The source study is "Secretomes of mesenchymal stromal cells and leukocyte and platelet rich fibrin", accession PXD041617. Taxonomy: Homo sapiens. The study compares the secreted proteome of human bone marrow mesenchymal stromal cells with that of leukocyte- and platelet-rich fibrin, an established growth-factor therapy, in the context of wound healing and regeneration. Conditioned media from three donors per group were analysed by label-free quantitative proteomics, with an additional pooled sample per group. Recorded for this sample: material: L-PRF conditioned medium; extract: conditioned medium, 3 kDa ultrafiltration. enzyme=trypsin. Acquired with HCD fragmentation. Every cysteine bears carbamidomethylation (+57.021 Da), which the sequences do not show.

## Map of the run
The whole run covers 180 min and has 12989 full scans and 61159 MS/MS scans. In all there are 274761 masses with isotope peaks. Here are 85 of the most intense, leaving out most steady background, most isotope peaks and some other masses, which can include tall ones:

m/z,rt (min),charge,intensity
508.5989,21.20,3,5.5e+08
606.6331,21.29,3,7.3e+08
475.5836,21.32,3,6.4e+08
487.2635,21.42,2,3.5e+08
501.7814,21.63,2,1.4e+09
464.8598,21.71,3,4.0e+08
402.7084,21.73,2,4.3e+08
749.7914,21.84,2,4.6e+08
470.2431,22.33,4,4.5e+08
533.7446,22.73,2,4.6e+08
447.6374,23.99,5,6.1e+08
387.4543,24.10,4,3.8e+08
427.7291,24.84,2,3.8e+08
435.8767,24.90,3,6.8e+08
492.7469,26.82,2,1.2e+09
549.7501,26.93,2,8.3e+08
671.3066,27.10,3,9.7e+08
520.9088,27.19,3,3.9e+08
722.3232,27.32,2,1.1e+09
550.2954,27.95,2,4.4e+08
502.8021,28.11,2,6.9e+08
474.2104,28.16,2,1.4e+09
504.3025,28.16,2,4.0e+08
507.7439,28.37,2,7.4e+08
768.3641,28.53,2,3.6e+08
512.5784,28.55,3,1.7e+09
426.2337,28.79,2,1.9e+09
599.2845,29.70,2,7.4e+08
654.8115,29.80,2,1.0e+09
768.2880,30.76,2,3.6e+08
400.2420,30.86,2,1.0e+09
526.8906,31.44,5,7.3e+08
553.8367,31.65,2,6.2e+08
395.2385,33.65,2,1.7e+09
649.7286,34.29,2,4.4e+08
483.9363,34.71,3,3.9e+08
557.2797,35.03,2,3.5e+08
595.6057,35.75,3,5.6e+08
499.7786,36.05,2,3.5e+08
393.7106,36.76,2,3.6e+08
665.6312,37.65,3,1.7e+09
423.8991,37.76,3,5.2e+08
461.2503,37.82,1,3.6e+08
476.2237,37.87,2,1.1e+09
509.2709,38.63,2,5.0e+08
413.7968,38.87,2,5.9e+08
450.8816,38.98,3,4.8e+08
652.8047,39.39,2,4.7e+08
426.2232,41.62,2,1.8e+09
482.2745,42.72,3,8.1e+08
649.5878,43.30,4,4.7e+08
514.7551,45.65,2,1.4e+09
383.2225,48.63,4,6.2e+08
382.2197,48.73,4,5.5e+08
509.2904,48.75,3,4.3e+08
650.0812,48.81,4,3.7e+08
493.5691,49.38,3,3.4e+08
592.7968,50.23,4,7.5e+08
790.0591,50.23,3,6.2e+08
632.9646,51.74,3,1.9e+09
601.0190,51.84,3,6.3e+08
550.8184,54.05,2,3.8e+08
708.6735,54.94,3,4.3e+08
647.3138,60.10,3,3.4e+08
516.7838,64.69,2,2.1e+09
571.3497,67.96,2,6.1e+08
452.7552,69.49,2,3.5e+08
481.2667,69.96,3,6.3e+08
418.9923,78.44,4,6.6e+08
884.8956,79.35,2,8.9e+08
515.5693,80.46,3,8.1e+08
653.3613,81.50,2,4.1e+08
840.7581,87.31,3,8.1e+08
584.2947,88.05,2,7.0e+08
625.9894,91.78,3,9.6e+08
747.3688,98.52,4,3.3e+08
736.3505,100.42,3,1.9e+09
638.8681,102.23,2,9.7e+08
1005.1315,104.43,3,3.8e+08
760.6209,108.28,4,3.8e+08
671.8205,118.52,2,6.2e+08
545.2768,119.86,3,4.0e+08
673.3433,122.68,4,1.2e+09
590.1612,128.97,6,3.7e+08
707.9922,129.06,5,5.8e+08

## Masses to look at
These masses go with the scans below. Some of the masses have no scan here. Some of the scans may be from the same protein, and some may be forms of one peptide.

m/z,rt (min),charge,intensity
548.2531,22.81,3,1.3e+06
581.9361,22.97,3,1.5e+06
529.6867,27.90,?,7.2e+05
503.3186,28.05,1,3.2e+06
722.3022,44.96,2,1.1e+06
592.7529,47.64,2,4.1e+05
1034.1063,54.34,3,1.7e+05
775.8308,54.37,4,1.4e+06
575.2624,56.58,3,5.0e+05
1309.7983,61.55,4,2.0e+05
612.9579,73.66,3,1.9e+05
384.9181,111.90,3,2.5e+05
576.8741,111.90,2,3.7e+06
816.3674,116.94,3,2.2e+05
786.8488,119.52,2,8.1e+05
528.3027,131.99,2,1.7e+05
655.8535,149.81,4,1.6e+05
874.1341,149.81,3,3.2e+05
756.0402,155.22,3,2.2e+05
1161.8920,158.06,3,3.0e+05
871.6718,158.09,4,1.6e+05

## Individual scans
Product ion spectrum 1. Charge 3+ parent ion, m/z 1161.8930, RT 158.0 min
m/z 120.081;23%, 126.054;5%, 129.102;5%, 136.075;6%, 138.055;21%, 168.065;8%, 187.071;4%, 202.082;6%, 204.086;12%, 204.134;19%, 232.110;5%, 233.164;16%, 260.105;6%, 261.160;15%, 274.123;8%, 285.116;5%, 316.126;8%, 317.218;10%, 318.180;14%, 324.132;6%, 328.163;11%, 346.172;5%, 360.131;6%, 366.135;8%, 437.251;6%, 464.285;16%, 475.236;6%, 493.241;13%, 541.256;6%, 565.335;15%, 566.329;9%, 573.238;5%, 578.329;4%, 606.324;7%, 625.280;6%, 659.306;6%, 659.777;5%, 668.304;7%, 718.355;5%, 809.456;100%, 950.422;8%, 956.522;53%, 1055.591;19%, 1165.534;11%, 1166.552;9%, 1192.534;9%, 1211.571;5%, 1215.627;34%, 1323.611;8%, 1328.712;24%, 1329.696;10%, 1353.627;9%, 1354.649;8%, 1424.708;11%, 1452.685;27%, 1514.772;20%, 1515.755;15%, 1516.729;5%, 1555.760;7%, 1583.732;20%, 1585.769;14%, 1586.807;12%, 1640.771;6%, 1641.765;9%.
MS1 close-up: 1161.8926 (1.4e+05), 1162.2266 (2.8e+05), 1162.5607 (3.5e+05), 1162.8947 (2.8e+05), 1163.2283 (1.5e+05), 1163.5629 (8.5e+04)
Ranking:
* LFGFCPTRADSTVMGGNSAGELCVFPFTFLGK (prob. 99%)
Peak labels: 204.134 -> y2, 317.218 -> y3, 464.285 -> y4, 565.335 -> y5, 809.456 -> y7, 956.522 -> y8, 1055.591 -> y9, 1215.627 -> y10, 1328.712 -> y11, 1514.772 -> y13, 261.160 -> b2, 318.180 -> b3, 625.280 -> b5, 1165.534 -> b10, 1353.627 -> b12, 1452.685 -> b13, 1583.732 -> b14, 1640.771 -> b15, 129.102 -> y1-H2O, 668.304 -> b12-H2O 2+, 233.164 -> a2, 1424.708 -> a13, 187.071 -> internal-AD, 202.082 -> internal-NS, 232.110 -> internal-CV-CO, 260.105 -> internal-CV, 274.123 -> internal-LC, 316.126 -> internal-GGNS, 360.131 -> internal-MGGN, 493.241 -> internal-FPFT, 120.081 -> F immonium, 1641.765 -> b15 iso1

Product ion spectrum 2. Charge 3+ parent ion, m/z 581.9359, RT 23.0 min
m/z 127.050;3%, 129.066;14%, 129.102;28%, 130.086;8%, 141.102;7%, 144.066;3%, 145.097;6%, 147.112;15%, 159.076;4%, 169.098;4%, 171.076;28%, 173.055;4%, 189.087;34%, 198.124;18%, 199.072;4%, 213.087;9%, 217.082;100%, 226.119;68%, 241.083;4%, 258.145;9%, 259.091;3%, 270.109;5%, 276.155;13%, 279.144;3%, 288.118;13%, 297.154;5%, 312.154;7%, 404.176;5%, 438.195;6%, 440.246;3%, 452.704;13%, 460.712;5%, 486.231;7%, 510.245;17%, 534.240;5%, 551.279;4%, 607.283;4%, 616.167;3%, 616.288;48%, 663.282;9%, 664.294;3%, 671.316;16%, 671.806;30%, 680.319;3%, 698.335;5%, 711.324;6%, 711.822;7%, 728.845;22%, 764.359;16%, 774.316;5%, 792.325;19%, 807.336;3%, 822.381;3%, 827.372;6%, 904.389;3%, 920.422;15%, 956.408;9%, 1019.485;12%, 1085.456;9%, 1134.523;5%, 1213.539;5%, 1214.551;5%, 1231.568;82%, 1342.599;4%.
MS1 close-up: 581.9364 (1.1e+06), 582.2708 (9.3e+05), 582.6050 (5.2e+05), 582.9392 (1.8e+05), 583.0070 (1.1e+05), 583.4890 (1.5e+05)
Ranking:
* TDAPQPDVKEEEEEK (prob. 99%)
Peak labels: 147.112 -> y1, 276.155 -> y2, 534.240 -> y4, 663.282 -> y5, 792.325 -> y6, 920.422 -> y7, 460.712 -> y7 2+, 1019.485 -> y8, 510.245 -> y8 2+, 1134.523 -> y9, 1231.568 -> y10, 616.288 -> y10 2+, 680.319 -> y11 2+, 728.845 -> y12 2+, 486.231 -> y12 3+, 764.359 -> y13 2+, 217.082 -> b2, 288.118 -> b3, 129.102 -> y1-H2O, 130.086 -> y1-NH3, 258.145 -> y2-H2O, 774.316 -> y6-H2O, 1214.551 -> y10-NH3, 607.283 -> y10-H2O 2+, 1342.599 -> y11-NH3, 671.316 -> y11-H2O 2+, 671.806 -> y11-NH3 2+, 199.072 -> b2-H2O, 270.109 -> b3-H2O, 189.087 -> a2, 141.102 -> internal-AP-CO, 169.098 -> internal-AP, 198.124 -> internal-PQ-CO, 213.087 -> internal-PD, 226.119 -> internal-PQ, 241.083 -> internal-EE-H2O, 259.091 -> internal-EE, 297.154 -> internal-APQ, 312.154 -> internal-PDV, 438.195 -> internal-PQPD, 698.335 -> internal-PDVKEE

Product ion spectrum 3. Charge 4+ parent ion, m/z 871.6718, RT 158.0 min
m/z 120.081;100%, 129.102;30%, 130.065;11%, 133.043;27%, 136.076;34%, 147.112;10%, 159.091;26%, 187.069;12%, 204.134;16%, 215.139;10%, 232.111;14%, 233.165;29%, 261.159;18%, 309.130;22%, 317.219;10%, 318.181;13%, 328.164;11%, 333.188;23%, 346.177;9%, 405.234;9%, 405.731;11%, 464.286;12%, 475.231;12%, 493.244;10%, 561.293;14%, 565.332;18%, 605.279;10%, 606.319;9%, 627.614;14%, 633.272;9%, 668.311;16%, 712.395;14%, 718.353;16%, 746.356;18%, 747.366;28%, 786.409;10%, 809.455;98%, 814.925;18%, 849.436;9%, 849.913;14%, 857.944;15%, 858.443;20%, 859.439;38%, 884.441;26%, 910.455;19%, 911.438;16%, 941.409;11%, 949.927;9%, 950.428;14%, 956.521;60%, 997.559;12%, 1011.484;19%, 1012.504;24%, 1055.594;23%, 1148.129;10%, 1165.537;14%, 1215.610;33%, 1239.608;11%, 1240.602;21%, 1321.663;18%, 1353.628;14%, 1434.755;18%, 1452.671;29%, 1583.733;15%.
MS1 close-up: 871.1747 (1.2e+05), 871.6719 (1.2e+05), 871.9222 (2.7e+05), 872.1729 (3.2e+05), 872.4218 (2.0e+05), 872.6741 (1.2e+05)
Same neutral mass as scan 1, in a different charge state and at about the same time. Recurring here: scan 1's y2, y3, y4, y5, y7, y8, y9 and y10.
Ranking:
* LFGFCPTRADSTVMGGNSAGELCVFPFTFLGK (prob. 99%)
Peak labels: 147.112 -> y1, 204.134 -> y2, 317.219 -> y3, 464.286 -> y4, 565.332 -> y5, 712.395 -> y6, 809.455 -> y7, 405.234 -> y7 2+, 956.521 -> y8, 1055.594 -> y9, 1215.610 -> y10, 261.159 -> b2, 318.181 -> b3, 1165.537 -> b10, 1353.628 -> b12, 1452.671 -> b13, 1583.733 -> b14, 949.927 -> b18 2+, 129.102 -> y1-H2O, 668.311 -> b12-H2O 2+, 941.409 -> b18-NH3 2+, 233.165 -> a2, 187.069 -> internal-AD, 328.164 -> internal-PFT-H2O, 346.177 -> internal-PFT, 493.244 -> internal-FPFT, 120.081 -> F immonium, 133.043 -> C(cam) immonium, 950.428 -> b18 2+ iso1

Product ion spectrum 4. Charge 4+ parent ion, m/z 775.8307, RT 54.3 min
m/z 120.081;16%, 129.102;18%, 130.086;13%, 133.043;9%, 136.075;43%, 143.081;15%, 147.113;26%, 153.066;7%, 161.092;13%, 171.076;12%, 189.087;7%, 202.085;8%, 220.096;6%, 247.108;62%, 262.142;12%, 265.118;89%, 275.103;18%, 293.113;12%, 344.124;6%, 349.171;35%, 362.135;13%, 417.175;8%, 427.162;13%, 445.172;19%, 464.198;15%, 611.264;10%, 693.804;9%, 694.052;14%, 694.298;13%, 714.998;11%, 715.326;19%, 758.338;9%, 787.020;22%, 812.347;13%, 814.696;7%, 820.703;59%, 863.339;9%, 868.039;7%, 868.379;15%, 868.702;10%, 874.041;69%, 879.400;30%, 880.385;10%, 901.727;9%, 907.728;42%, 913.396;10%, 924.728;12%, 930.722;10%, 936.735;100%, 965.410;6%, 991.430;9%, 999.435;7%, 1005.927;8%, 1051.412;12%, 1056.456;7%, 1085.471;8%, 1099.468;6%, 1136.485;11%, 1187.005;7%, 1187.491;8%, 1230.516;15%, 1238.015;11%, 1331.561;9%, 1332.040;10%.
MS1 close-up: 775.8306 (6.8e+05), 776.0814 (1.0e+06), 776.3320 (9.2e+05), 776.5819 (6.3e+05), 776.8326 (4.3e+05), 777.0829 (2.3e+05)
Ranking:
* EYSTCTSEGRGDGRLWCATTSNFDSDK (prob. 99%)
Peak labels: 147.113 -> y1, 262.142 -> y2, 349.171 -> y3, 464.198 -> y4, 611.264 -> y5, 812.347 -> y7, 913.396 -> y8, 1085.471 -> y10, 879.400 -> y15 2+, 965.410 -> y17 2+, 714.998 -> y19 3+, 1136.485 -> y20 2+, 787.020 -> y21 3+, 820.703 -> y22 3+, 874.041 -> y23 3+, 907.728 -> y24 3+, 936.735 -> y25 3+, 293.113 -> b2, 129.102 -> y1-H2O, 130.086 -> y1-NH3, 275.103 -> b2-H2O, 362.135 -> b3-H2O, 265.118 -> a2, 161.092 -> internal-ST-CO, 171.076 -> internal-ST-H2O, 189.087 -> internal-ST, 120.081 -> F immonium, 133.043 -> C(cam) immonium, 136.075 -> Y immonium, 715.326 -> y19 3+ iso1

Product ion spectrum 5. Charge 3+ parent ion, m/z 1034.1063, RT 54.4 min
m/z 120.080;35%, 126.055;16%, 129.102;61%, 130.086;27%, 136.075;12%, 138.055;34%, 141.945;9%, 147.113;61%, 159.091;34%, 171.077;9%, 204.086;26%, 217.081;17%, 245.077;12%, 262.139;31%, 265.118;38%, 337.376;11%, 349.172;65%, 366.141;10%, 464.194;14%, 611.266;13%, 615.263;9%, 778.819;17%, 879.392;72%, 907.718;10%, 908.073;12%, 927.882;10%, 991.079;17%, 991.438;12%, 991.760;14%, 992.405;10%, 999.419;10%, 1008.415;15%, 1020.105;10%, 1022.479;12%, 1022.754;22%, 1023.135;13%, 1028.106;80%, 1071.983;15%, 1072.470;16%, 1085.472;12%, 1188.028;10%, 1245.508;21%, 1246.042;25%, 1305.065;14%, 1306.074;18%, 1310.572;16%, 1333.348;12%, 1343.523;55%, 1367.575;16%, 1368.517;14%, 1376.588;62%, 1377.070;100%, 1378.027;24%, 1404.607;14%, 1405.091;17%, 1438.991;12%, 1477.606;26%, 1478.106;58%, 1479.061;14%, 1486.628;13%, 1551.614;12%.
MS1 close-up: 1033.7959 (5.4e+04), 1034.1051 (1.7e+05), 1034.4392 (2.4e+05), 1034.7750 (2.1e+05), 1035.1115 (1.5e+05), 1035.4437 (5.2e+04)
Same neutral mass as scan 4, at another charge and at about the same time. Shared peaks include scan 4's y1, y2, y3, y4, y5, y10 and y15 2+.
Ranking:
* EYSTCTSEGRGDGRLWCATTSNFDSDK (prob. 90%)
Peak labels: 147.113 -> y1, 262.139 -> y2, 349.172 -> y3, 464.194 -> y4, 611.266 -> y5, 1085.472 -> y10, 1245.508 -> y11, 879.392 -> y15 2+, 1071.983 -> y19 2+, 1310.572 -> y23 2+, 1404.607 -> y25 2+, 1343.523 -> b12, 778.819 -> b14 2+, 1008.415 -> b17 2+, 1376.588 -> b24 2+, 1477.606 -> b26 2+, 129.102 -> y1-H2O, 130.086 -> y1-NH3, 999.419 -> b17-H2O 2+, 1367.575 -> b24-H2O 2+, 265.118 -> a2, 1028.106 -> parent-H2O 3+, 217.081 -> internal-SE, 120.080 -> F immonium, 136.075 -> Y immonium, 159.091 -> W immonium, 1478.106 -> b26 2+ iso1

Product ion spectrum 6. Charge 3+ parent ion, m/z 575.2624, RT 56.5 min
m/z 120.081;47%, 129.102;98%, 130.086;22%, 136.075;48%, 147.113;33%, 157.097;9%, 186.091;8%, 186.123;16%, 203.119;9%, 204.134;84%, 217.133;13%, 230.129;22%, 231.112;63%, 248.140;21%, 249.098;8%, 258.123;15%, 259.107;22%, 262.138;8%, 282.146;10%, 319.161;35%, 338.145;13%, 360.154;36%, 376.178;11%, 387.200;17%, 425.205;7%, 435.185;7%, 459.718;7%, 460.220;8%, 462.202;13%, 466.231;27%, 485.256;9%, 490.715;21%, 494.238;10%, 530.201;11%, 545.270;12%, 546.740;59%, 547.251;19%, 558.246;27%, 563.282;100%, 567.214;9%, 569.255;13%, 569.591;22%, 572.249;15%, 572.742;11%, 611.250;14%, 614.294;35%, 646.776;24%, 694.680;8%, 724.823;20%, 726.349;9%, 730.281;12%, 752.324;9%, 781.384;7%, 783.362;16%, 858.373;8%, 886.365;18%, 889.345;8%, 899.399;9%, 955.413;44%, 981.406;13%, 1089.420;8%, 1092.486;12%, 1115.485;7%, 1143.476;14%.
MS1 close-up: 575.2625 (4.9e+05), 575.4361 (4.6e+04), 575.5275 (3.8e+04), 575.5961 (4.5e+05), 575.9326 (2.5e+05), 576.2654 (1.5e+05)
Ranking:
* QFGVAEHGDGYPFDGK (prob. 99%)
Peak labels: 147.113 -> y1, 204.134 -> y2, 319.161 -> y3, 466.231 -> y4, 563.282 -> y5, 282.146 -> y5 2+, 726.349 -> y6, 783.362 -> y7, 955.413 -> y9, 1092.486 -> y10, 546.740 -> y10 2+, 611.250 -> y11 2+, 646.776 -> y12 2+, 724.823 -> y14 2+, 129.102 -> y1-H2O, 130.086 -> y1-NH3, 186.123 -> y2-H2O, 545.270 -> y5-H2O, 258.123 -> b2-H2O, 259.107 -> b2-NH3, 485.256 -> b5-H2O, 614.294 -> b6-H2O, 752.324 -> b7-NH3, 376.178 -> b7-H2O 2+, 462.202 -> b9-H2O 2+, 981.406 -> b10-NH3, 490.715 -> b10-H2O 2+, 1143.476 -> b11-H2O, 572.249 -> b11-H2O 2+, 572.742 -> b11-NH3 2+, 248.140 -> a2, 569.255 -> parent-H2O 3+, 569.591 -> parent-NH3 3+, 157.097 -> internal-GV, 338.145 -> internal-AEH, 360.154 -> internal-PFD, 120.081 -> F immonium, 136.075 -> Y immonium

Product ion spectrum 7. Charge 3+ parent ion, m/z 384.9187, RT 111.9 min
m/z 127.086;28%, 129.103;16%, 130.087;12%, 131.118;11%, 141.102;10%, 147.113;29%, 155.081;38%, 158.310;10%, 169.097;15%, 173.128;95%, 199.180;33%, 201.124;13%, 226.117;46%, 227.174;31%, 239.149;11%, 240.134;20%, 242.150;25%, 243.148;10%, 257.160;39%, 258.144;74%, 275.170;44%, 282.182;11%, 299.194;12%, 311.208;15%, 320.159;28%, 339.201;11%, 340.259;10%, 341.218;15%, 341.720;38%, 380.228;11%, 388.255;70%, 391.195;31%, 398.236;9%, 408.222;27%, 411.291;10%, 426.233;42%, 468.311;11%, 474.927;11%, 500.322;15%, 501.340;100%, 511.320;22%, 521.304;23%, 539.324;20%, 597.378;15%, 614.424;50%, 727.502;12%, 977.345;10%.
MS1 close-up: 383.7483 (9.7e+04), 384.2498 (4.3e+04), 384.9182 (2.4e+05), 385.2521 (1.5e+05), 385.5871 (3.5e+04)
Ranking:
* SLGPALLLLQK (prob. 99%)
Peak labels: 147.113 -> y1, 275.170 -> y2, 388.255 -> y3, 501.340 -> y4, 614.424 -> y5, 727.502 -> y6, 201.124 -> b2, 258.144 -> b3, 426.233 -> b5, 539.324 -> b6, 129.103 -> y1-H2O, 130.087 -> y1-NH3, 257.160 -> y2-H2O, 240.134 -> b3-H2O, 408.222 -> b5-H2O, 521.304 -> b6-H2O, 173.128 -> a2, 511.320 -> a6, 127.086 -> internal-GP-CO, 141.102 -> internal-PA-CO, 155.081 -> internal-GP, 169.097 -> internal-PA, 199.180 -> internal-LL-CO, 226.117 -> internal-GPA, 227.174 -> internal-LL, 242.150 -> internal-LQ, 282.182 -> internal-PAL, 339.201 -> internal-LGPA, 340.259 -> internal-LLL

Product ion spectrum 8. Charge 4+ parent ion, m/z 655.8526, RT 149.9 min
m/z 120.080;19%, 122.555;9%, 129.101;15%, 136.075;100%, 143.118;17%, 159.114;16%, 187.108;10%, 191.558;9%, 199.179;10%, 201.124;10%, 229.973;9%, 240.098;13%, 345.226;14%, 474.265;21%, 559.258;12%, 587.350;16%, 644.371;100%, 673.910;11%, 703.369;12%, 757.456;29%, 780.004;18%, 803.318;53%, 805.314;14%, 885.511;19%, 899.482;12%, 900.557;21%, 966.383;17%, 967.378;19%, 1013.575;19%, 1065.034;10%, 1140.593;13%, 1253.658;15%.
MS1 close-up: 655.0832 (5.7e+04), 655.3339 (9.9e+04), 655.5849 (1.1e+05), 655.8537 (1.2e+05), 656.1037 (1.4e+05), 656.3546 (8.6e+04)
Ranking:
* GSQAFLVSIYNEQGIQQIGLELGR (prob. 90%)
Peak labels: 345.226 -> y3, 474.265 -> y4, 587.350 -> y5, 644.371 -> y6, 757.456 -> y7, 885.511 -> y8, 1013.575 -> y9, 703.369 -> b7, 159.114 -> internal-VS-CO, 187.108 -> internal-VS, 201.124 -> internal-SI, 120.080 -> F immonium, 136.075 -> Y immonium

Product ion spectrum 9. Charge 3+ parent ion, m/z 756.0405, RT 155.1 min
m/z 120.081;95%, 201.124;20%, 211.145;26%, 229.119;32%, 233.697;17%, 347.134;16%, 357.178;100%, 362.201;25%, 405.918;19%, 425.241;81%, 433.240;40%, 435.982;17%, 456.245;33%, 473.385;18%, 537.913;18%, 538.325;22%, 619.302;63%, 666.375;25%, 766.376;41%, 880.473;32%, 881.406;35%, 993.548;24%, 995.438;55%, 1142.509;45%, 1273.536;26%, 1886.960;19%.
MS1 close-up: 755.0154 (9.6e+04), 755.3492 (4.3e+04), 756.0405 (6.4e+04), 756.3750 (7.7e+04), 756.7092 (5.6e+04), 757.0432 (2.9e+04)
Ranking:
* VEQVPIVDIMFNDFGEASQK (prob. 99%)
Peak labels: 362.201 -> y3, 433.240 -> y4, 619.302 -> y6, 766.376 -> y7, 881.406 -> y8, 995.438 -> y9, 1142.509 -> y10, 1273.536 -> y11, 229.119 -> b2, 357.178 -> b3, 456.245 -> b4, 666.375 -> b6, 880.473 -> b8, 993.548 -> b9, 201.124 -> a2, 211.145 -> internal-PI, 425.241 -> internal-PIVD, 538.325 -> internal-PIVDI, 120.081 -> F immonium

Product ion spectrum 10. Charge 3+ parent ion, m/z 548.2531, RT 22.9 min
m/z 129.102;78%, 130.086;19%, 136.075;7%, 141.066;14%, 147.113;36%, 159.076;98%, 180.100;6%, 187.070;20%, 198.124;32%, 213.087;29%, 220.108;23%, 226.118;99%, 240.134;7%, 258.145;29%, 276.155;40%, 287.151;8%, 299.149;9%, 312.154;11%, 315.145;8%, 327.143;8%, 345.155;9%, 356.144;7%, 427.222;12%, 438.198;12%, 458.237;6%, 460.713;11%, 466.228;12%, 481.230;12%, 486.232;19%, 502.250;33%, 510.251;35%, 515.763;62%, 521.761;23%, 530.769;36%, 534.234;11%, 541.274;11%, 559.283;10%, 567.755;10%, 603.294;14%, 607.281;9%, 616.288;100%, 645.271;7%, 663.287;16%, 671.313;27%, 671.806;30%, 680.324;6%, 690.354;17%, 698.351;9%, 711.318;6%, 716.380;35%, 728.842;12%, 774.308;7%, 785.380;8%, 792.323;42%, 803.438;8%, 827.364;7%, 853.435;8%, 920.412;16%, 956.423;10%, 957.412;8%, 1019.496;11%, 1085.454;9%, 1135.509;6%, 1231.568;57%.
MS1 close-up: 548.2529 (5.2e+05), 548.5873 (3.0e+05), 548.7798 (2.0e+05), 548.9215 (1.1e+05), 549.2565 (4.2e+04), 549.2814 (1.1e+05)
Compared with scan 2, this peptide measures about 101.05 Da lighter. Recurring here: that scan's y7 2+, y8, y8 2+, y10, y10 2+, y11 2+, y12 2+ and y12 3+. Shifted by that mass: scan 2's b3 to 187.070 (b2 here).
Ranking:
* DAPQPDVKEEEEEK (prob. 99%)
Peak labels: 147.113 -> y1, 276.155 -> y2, 534.234 -> y4, 663.287 -> y5, 792.323 -> y6, 920.412 -> y7, 460.713 -> y7 2+, 1019.496 -> y8, 510.251 -> y8 2+, 567.755 -> y9 2+, 1231.568 -> y10, 616.288 -> y10 2+, 680.324 -> y11 2+, 728.842 -> y12 2+, 486.232 -> y12 3+, 187.070 -> b2, 129.102 -> y1-H2O, 130.086 -> y1-NH3, 258.145 -> y2-H2O, 645.271 -> y5-H2O, 774.308 -> y6-H2O, 607.281 -> y10-H2O 2+, 671.313 -> y11-H2O 2+, 671.806 -> y11-NH3 2+, 159.076 -> a2, 198.124 -> internal-PQ-CO, 213.087 -> internal-PD, 226.118 -> internal-PQ, 312.154 -> internal-PDV, 438.198 -> internal-PQPD

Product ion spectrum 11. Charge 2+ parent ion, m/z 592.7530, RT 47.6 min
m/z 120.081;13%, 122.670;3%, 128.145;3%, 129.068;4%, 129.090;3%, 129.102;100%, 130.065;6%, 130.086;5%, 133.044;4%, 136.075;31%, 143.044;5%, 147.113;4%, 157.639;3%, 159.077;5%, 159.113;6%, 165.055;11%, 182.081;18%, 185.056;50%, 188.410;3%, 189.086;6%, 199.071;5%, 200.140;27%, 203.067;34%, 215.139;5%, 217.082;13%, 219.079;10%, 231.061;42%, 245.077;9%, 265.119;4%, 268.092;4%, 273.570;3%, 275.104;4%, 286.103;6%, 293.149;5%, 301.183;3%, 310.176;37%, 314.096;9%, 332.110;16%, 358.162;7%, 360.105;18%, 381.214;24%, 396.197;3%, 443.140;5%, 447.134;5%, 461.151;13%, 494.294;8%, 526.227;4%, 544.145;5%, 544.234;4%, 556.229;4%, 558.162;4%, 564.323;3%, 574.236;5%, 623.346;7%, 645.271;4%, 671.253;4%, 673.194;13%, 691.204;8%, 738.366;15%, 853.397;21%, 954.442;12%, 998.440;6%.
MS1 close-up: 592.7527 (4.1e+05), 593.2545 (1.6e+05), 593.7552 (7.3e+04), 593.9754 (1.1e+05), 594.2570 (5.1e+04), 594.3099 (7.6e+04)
Ranking:
* DDTDDEIAKY (prob. 99%)
Peak labels: 182.081 -> y1, 310.176 -> y2, 381.214 -> y3, 494.294 -> y4, 623.346 -> y5, 738.366 -> y6, 853.397 -> y7, 954.442 -> y8, 231.061 -> b2, 332.110 -> b3, 447.134 -> b4, 691.204 -> b6, 293.149 -> y2-NH3, 526.227 -> y9-H2O 2+, 314.096 -> b3-H2O, 544.145 -> b5-H2O, 673.194 -> b6-H2O, 203.067 -> a2, 189.086 -> internal-DT-CO, 199.071 -> internal-DT-H2O, 200.140 -> internal-AK, 217.082 -> internal-DT, 245.077 -> internal-DE, 358.162 -> internal-DEI, 360.105 -> internal-DDE, 461.151 -> internal-TDDE, 136.075 -> Y immonium

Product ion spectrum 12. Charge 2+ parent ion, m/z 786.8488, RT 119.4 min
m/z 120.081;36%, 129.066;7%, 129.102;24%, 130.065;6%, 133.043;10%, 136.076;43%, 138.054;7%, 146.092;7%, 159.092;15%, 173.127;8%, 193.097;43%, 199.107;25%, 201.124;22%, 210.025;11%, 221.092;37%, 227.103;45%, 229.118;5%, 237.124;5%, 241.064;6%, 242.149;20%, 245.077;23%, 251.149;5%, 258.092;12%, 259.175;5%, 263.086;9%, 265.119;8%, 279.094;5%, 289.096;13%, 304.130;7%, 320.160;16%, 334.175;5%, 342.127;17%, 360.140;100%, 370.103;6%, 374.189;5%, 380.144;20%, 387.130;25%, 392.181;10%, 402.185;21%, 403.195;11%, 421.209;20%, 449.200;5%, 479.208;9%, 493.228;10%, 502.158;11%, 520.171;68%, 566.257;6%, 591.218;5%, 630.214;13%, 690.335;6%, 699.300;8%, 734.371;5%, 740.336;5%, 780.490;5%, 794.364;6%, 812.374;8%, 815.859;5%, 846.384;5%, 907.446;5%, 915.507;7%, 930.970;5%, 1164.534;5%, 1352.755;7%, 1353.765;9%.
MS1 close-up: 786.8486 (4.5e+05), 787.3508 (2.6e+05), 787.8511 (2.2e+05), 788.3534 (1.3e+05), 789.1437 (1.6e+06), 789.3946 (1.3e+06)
Ranking:
* GYVTYDILQCPED (prob. 99%)
Peak labels: 263.086 -> y2, 360.140 -> y3, 520.171 -> y4, 221.092 -> b2, 320.160 -> b3, 421.209 -> b4, 699.300 -> b6, 812.374 -> b7, 245.077 -> y2-H2O, 342.127 -> y3-H2O, 502.158 -> y4-H2O, 630.214 -> y5-H2O, 403.195 -> b4-H2O, 566.257 -> b5-H2O, 794.364 -> b7-H2O, 907.446 -> b8-H2O, 193.097 -> a2, 173.127 -> internal-VT-CO, 199.107 -> internal-PE-CO, 201.124 -> internal-VT, 227.103 -> internal-PE, 229.118 -> internal-DI, 237.124 -> internal-TY-CO, 242.149 -> internal-LQ, 258.092 -> internal-CP, 265.119 -> internal-TY, 289.096 -> internal-QC, 380.144 -> internal-TYD, 387.130 -> internal-CPE, 392.181 -> internal-YDI, 493.228 -> internal-TYDI, 133.043 -> C(cam) immonium, 136.076 -> Y immonium

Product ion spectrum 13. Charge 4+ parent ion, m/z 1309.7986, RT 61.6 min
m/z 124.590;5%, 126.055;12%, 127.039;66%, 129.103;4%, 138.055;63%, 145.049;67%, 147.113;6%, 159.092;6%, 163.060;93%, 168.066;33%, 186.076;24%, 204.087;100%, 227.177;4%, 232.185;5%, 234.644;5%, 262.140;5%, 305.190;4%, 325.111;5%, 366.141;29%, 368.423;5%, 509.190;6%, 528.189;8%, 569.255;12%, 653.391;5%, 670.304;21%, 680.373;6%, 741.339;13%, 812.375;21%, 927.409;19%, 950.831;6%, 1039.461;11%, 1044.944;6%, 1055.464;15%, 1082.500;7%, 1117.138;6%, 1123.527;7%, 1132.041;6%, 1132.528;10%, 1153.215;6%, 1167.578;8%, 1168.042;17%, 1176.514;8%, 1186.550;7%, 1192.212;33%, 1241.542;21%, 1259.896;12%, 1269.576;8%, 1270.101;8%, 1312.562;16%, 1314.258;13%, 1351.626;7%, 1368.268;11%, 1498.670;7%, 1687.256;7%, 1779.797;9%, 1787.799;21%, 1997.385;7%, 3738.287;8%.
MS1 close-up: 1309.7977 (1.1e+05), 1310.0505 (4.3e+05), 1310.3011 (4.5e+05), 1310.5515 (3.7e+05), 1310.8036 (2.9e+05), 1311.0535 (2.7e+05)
Ranking:
* LLSASAHQN(HexNAc2Hex9)VTYHCYQSVAWQDAATGSYDK (prob. 90%)
Peak labels: 147.113 -> y1, 262.140 -> y2, 569.255 -> y5, 670.304 -> y6, 741.339 -> y7, 812.375 -> y8, 927.409 -> y9, 1055.464 -> y10, 1241.542 -> y11, 1312.562 -> y12, 1498.670 -> y14, 227.177 -> b2, 680.373 -> b7, 1351.626 -> b24 2+, 129.103 -> y1-H2O, 138.055 -> oxonium HexNAc fragment, 168.066 -> oxonium HexNAc-2H2O, 186.076 -> oxonium HexNAc-H2O, 204.087 -> oxonium HexNAc, 366.141 -> oxonium HexHexNAc, 528.189 -> oxonium Hex2HexNAc, 1192.212 -> Y1 3+, 1259.896 -> Y2 3+, 1787.799 -> Y1 2+, 159.092 -> W immonium

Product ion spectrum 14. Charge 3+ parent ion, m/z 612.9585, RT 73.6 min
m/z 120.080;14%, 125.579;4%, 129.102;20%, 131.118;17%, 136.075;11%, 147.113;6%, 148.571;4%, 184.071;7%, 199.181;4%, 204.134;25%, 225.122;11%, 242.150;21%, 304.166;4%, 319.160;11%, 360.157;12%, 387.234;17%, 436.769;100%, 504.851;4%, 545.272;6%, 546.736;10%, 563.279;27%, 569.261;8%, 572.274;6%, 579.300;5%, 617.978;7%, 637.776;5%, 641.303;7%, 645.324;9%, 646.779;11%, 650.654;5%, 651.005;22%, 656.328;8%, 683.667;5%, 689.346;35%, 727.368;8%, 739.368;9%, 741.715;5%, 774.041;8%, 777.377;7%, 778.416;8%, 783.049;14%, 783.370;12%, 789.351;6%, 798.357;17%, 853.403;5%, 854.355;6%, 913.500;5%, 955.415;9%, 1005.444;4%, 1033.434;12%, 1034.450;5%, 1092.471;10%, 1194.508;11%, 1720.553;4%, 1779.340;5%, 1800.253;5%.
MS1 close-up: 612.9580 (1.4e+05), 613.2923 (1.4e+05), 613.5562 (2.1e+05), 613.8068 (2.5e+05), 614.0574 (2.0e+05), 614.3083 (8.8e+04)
Compared with scan 6, the neutral mass is about 113.09 Da heavier. Recurring here: that scan's y2, y3, y5, y7, y9, y10, y10 2+ and y12 2+.
Ranking:
* IQFGVAEHGDGYPFDGK (prob. 99%)
Peak labels: 147.113 -> y1, 204.134 -> y2, 319.160 -> y3, 563.279 -> y5, 783.370 -> y7, 955.415 -> y9, 1092.471 -> y10, 546.736 -> y10 2+, 646.779 -> y12 2+, 798.357 -> y15 2+, 242.150 -> b2, 129.102 -> y1-H2O, 545.272 -> y5-H2O, 637.776 -> y12-H2O 2+, 789.351 -> y15-H2O 2+, 225.122 -> b2-NH3, 727.368 -> b7-H2O, 304.166 -> internal-FGV, 360.157 -> internal-PFD, 120.080 -> F immonium, 136.075 -> Y immonium

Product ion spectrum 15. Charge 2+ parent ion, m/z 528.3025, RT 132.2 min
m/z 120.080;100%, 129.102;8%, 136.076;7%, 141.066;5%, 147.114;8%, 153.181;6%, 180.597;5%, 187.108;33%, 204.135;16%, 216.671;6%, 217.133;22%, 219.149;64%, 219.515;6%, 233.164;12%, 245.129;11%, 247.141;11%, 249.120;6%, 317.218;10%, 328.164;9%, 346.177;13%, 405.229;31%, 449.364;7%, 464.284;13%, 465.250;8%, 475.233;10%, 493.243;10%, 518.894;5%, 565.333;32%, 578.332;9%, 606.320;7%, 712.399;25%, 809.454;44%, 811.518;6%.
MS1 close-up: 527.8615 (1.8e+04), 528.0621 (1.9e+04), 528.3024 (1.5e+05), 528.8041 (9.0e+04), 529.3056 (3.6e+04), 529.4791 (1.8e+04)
Compared with scan 1, the neutral mass is about 2428.07 Da lighter. Shared peaks include scan 1's y2, y3, y4, y5 and y7.
Ranking:
* VFPFTFLGK (prob. 99%)
Peak labels: 147.114 -> y1, 204.135 -> y2, 317.218 -> y3, 464.284 -> y4, 565.333 -> y5, 712.399 -> y6, 809.454 -> y7, 405.229 -> y7 2+, 247.141 -> b2, 129.102 -> y1-H2O, 187.108 -> y2-NH3, 219.149 -> a2, 217.133 -> internal-FP-CO, 245.129 -> internal-FP, 328.164 -> internal-PFT-H2O, 346.177 -> internal-PFT, 493.243 -> internal-FPFT, 120.080 -> F immonium

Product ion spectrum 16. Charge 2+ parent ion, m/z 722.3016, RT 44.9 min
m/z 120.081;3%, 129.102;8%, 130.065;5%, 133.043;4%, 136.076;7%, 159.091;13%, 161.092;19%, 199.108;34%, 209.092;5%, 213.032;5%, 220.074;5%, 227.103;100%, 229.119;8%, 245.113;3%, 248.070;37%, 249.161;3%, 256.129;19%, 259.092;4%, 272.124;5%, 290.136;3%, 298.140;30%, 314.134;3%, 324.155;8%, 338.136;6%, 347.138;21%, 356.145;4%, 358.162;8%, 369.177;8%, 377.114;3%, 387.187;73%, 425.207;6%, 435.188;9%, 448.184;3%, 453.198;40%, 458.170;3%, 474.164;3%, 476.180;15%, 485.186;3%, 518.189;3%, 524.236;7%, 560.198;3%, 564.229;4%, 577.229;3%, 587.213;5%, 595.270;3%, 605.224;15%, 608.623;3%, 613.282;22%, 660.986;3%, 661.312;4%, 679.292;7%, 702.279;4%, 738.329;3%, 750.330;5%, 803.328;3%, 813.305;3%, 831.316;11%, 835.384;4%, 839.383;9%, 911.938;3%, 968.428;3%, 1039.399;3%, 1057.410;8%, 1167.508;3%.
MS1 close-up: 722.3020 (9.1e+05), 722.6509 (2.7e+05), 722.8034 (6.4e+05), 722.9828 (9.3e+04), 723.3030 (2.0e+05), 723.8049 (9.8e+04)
Ranking:
* SCVEEPEPEPEAA (prob. 99%)
Peak labels: 161.092 -> y2, 290.136 -> y3, 387.187 -> y4, 613.282 -> y6, 839.383 -> y8, 968.428 -> y9, 248.070 -> b2, 347.138 -> b3, 476.180 -> b4, 605.224 -> b5, 702.279 -> b6, 831.316 -> b7, 1057.410 -> b9, 272.124 -> y3-H2O, 369.177 -> y4-H2O, 595.270 -> y6-H2O, 458.170 -> b4-H2O, 587.213 -> b5-H2O, 813.305 -> b7-H2O, 1039.399 -> b9-H2O, 220.074 -> a2, 448.184 -> a4, 577.229 -> a5, 803.328 -> a7, 199.108 -> internal-EP-CO, 209.092 -> internal-EP-H2O, 227.103 -> internal-EP, 229.119 -> internal-VE, 259.092 -> internal-EE, 298.140 -> internal-PEA, 324.155 -> internal-PEP, 338.136 -> internal-EEP-H2O, 356.145 -> internal-EEP, 358.162 -> internal-VEE, 453.198 -> internal-EPEP, 485.186 -> internal-EEPE, 518.189 -> internal-CVEE, 524.236 -> internal-PEPEA, 679.292 -> internal-PEPEPE, 133.043 -> C(cam) immonium

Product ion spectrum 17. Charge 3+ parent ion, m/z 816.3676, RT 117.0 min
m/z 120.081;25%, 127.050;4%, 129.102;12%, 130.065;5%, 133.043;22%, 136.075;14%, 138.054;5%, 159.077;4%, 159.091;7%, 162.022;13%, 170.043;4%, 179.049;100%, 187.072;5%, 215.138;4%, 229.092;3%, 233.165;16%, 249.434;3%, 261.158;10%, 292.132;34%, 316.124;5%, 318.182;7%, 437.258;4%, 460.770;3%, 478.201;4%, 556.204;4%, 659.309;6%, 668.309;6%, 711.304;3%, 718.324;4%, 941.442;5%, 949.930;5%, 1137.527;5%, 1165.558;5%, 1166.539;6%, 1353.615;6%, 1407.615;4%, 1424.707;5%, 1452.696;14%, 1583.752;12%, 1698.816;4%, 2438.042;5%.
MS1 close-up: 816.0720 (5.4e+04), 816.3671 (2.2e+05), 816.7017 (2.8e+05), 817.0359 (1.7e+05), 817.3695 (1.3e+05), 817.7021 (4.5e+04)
Relative to scan 1, this peptide measures about 1036.58 Da lighter. The peaks in common include that scan's b2, b3, b10, b12, b13 and b14. Shifted by that mass: that scan's y10 to 179.049 (y1 here), y11 to 292.132 (y2 here), y13 to 478.201 (y4 here).
Ranking:
* LFGFCPTRADSTVMGGNSAGELC (prob. 90%)
Peak labels: 179.049 -> y1, 292.132 -> y2, 478.201 -> y4, 261.158 -> b2, 318.182 -> b3, 1165.558 -> b10, 1353.615 -> b12, 1452.696 -> b13, 1583.752 -> b14, 949.930 -> b18 2+, 668.309 -> b12-H2O 2+, 718.324 -> b13-NH3 2+, 233.165 -> a2, 1424.707 -> a13, 159.077 -> internal-SA, 187.072 -> internal-AD, 229.092 -> internal-GGN, 316.124 -> internal-GGNS, 120.081 -> F immonium, 133.043 -> C(cam) immonium

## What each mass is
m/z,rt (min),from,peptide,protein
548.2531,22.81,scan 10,DAPQPDVKEEEEEK,CANX
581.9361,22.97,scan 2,TDAPQPDVKEEEEEK,CANX
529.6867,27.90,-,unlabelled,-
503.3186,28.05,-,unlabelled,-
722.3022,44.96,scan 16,SCVEEPEPEPEAA,HDGF
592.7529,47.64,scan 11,DDTDDEIAKY,CANX
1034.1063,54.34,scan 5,EYSTCTSEGRGDGRLWCATTSNFDSDK,MMP9
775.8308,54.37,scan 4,EYSTCTSEGRGDGRLWCATTSNFDSDK,MMP9
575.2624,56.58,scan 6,QFGVAEHGDGYPFDGK,MMP9
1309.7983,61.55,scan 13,LLSASAHQN(HexNAc2Hex9)VTYHCYQSVAWQDAATGSYDK,COL5A1
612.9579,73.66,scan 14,IQFGVAEHGDGYPFDGK,MMP9
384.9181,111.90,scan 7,SLGPALLLLQK,MMP9
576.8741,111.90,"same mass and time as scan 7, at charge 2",SLGPALLLLQK,MMP9
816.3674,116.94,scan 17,LFGFCPTRADSTVMGGNSAGELC,MMP9
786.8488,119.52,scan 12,GYVTYDILQCPED,MMP9
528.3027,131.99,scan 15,VFPFTFLGK,MMP9
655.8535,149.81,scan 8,GSQAFLVSIYNEQGIQQIGLELGR,COL5A1
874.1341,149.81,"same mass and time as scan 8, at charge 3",GSQAFLVSIYNEQGIQQIGLELGR,COL5A1
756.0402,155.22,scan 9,VEQVPIVDIMFNDFGEASQK,COL5A1
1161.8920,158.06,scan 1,LFGFCPTRADSTVMGGNSAGELCVFPFTFLGK,MMP9
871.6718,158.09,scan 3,LFGFCPTRADSTVMGGNSAGELCVFPFTFLGK,MMP9

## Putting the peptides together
- Scans 1, 3, 4, 5, 6, 7, 12, 14, 15 and 17: 8 peptides of Matrix metalloproteinase-9 (MMP9, P14780). These scans cover residues 66-76, 168-184, 325-383 and 695-707 of its 707 residues.
- Scans 2, 10 and 11: 3 peptides of Calnexin (CANX, P27824). These scans cover residues 91-100 and 517-531 of its 592 residues.
- Scans 8, 9 and 13: 3 peptides of Collagen alpha-1(V) chain (COL5A1, P20908). These scans cover residues 111-134, 1733-1762 and 1807-1826 of its 1838 residues.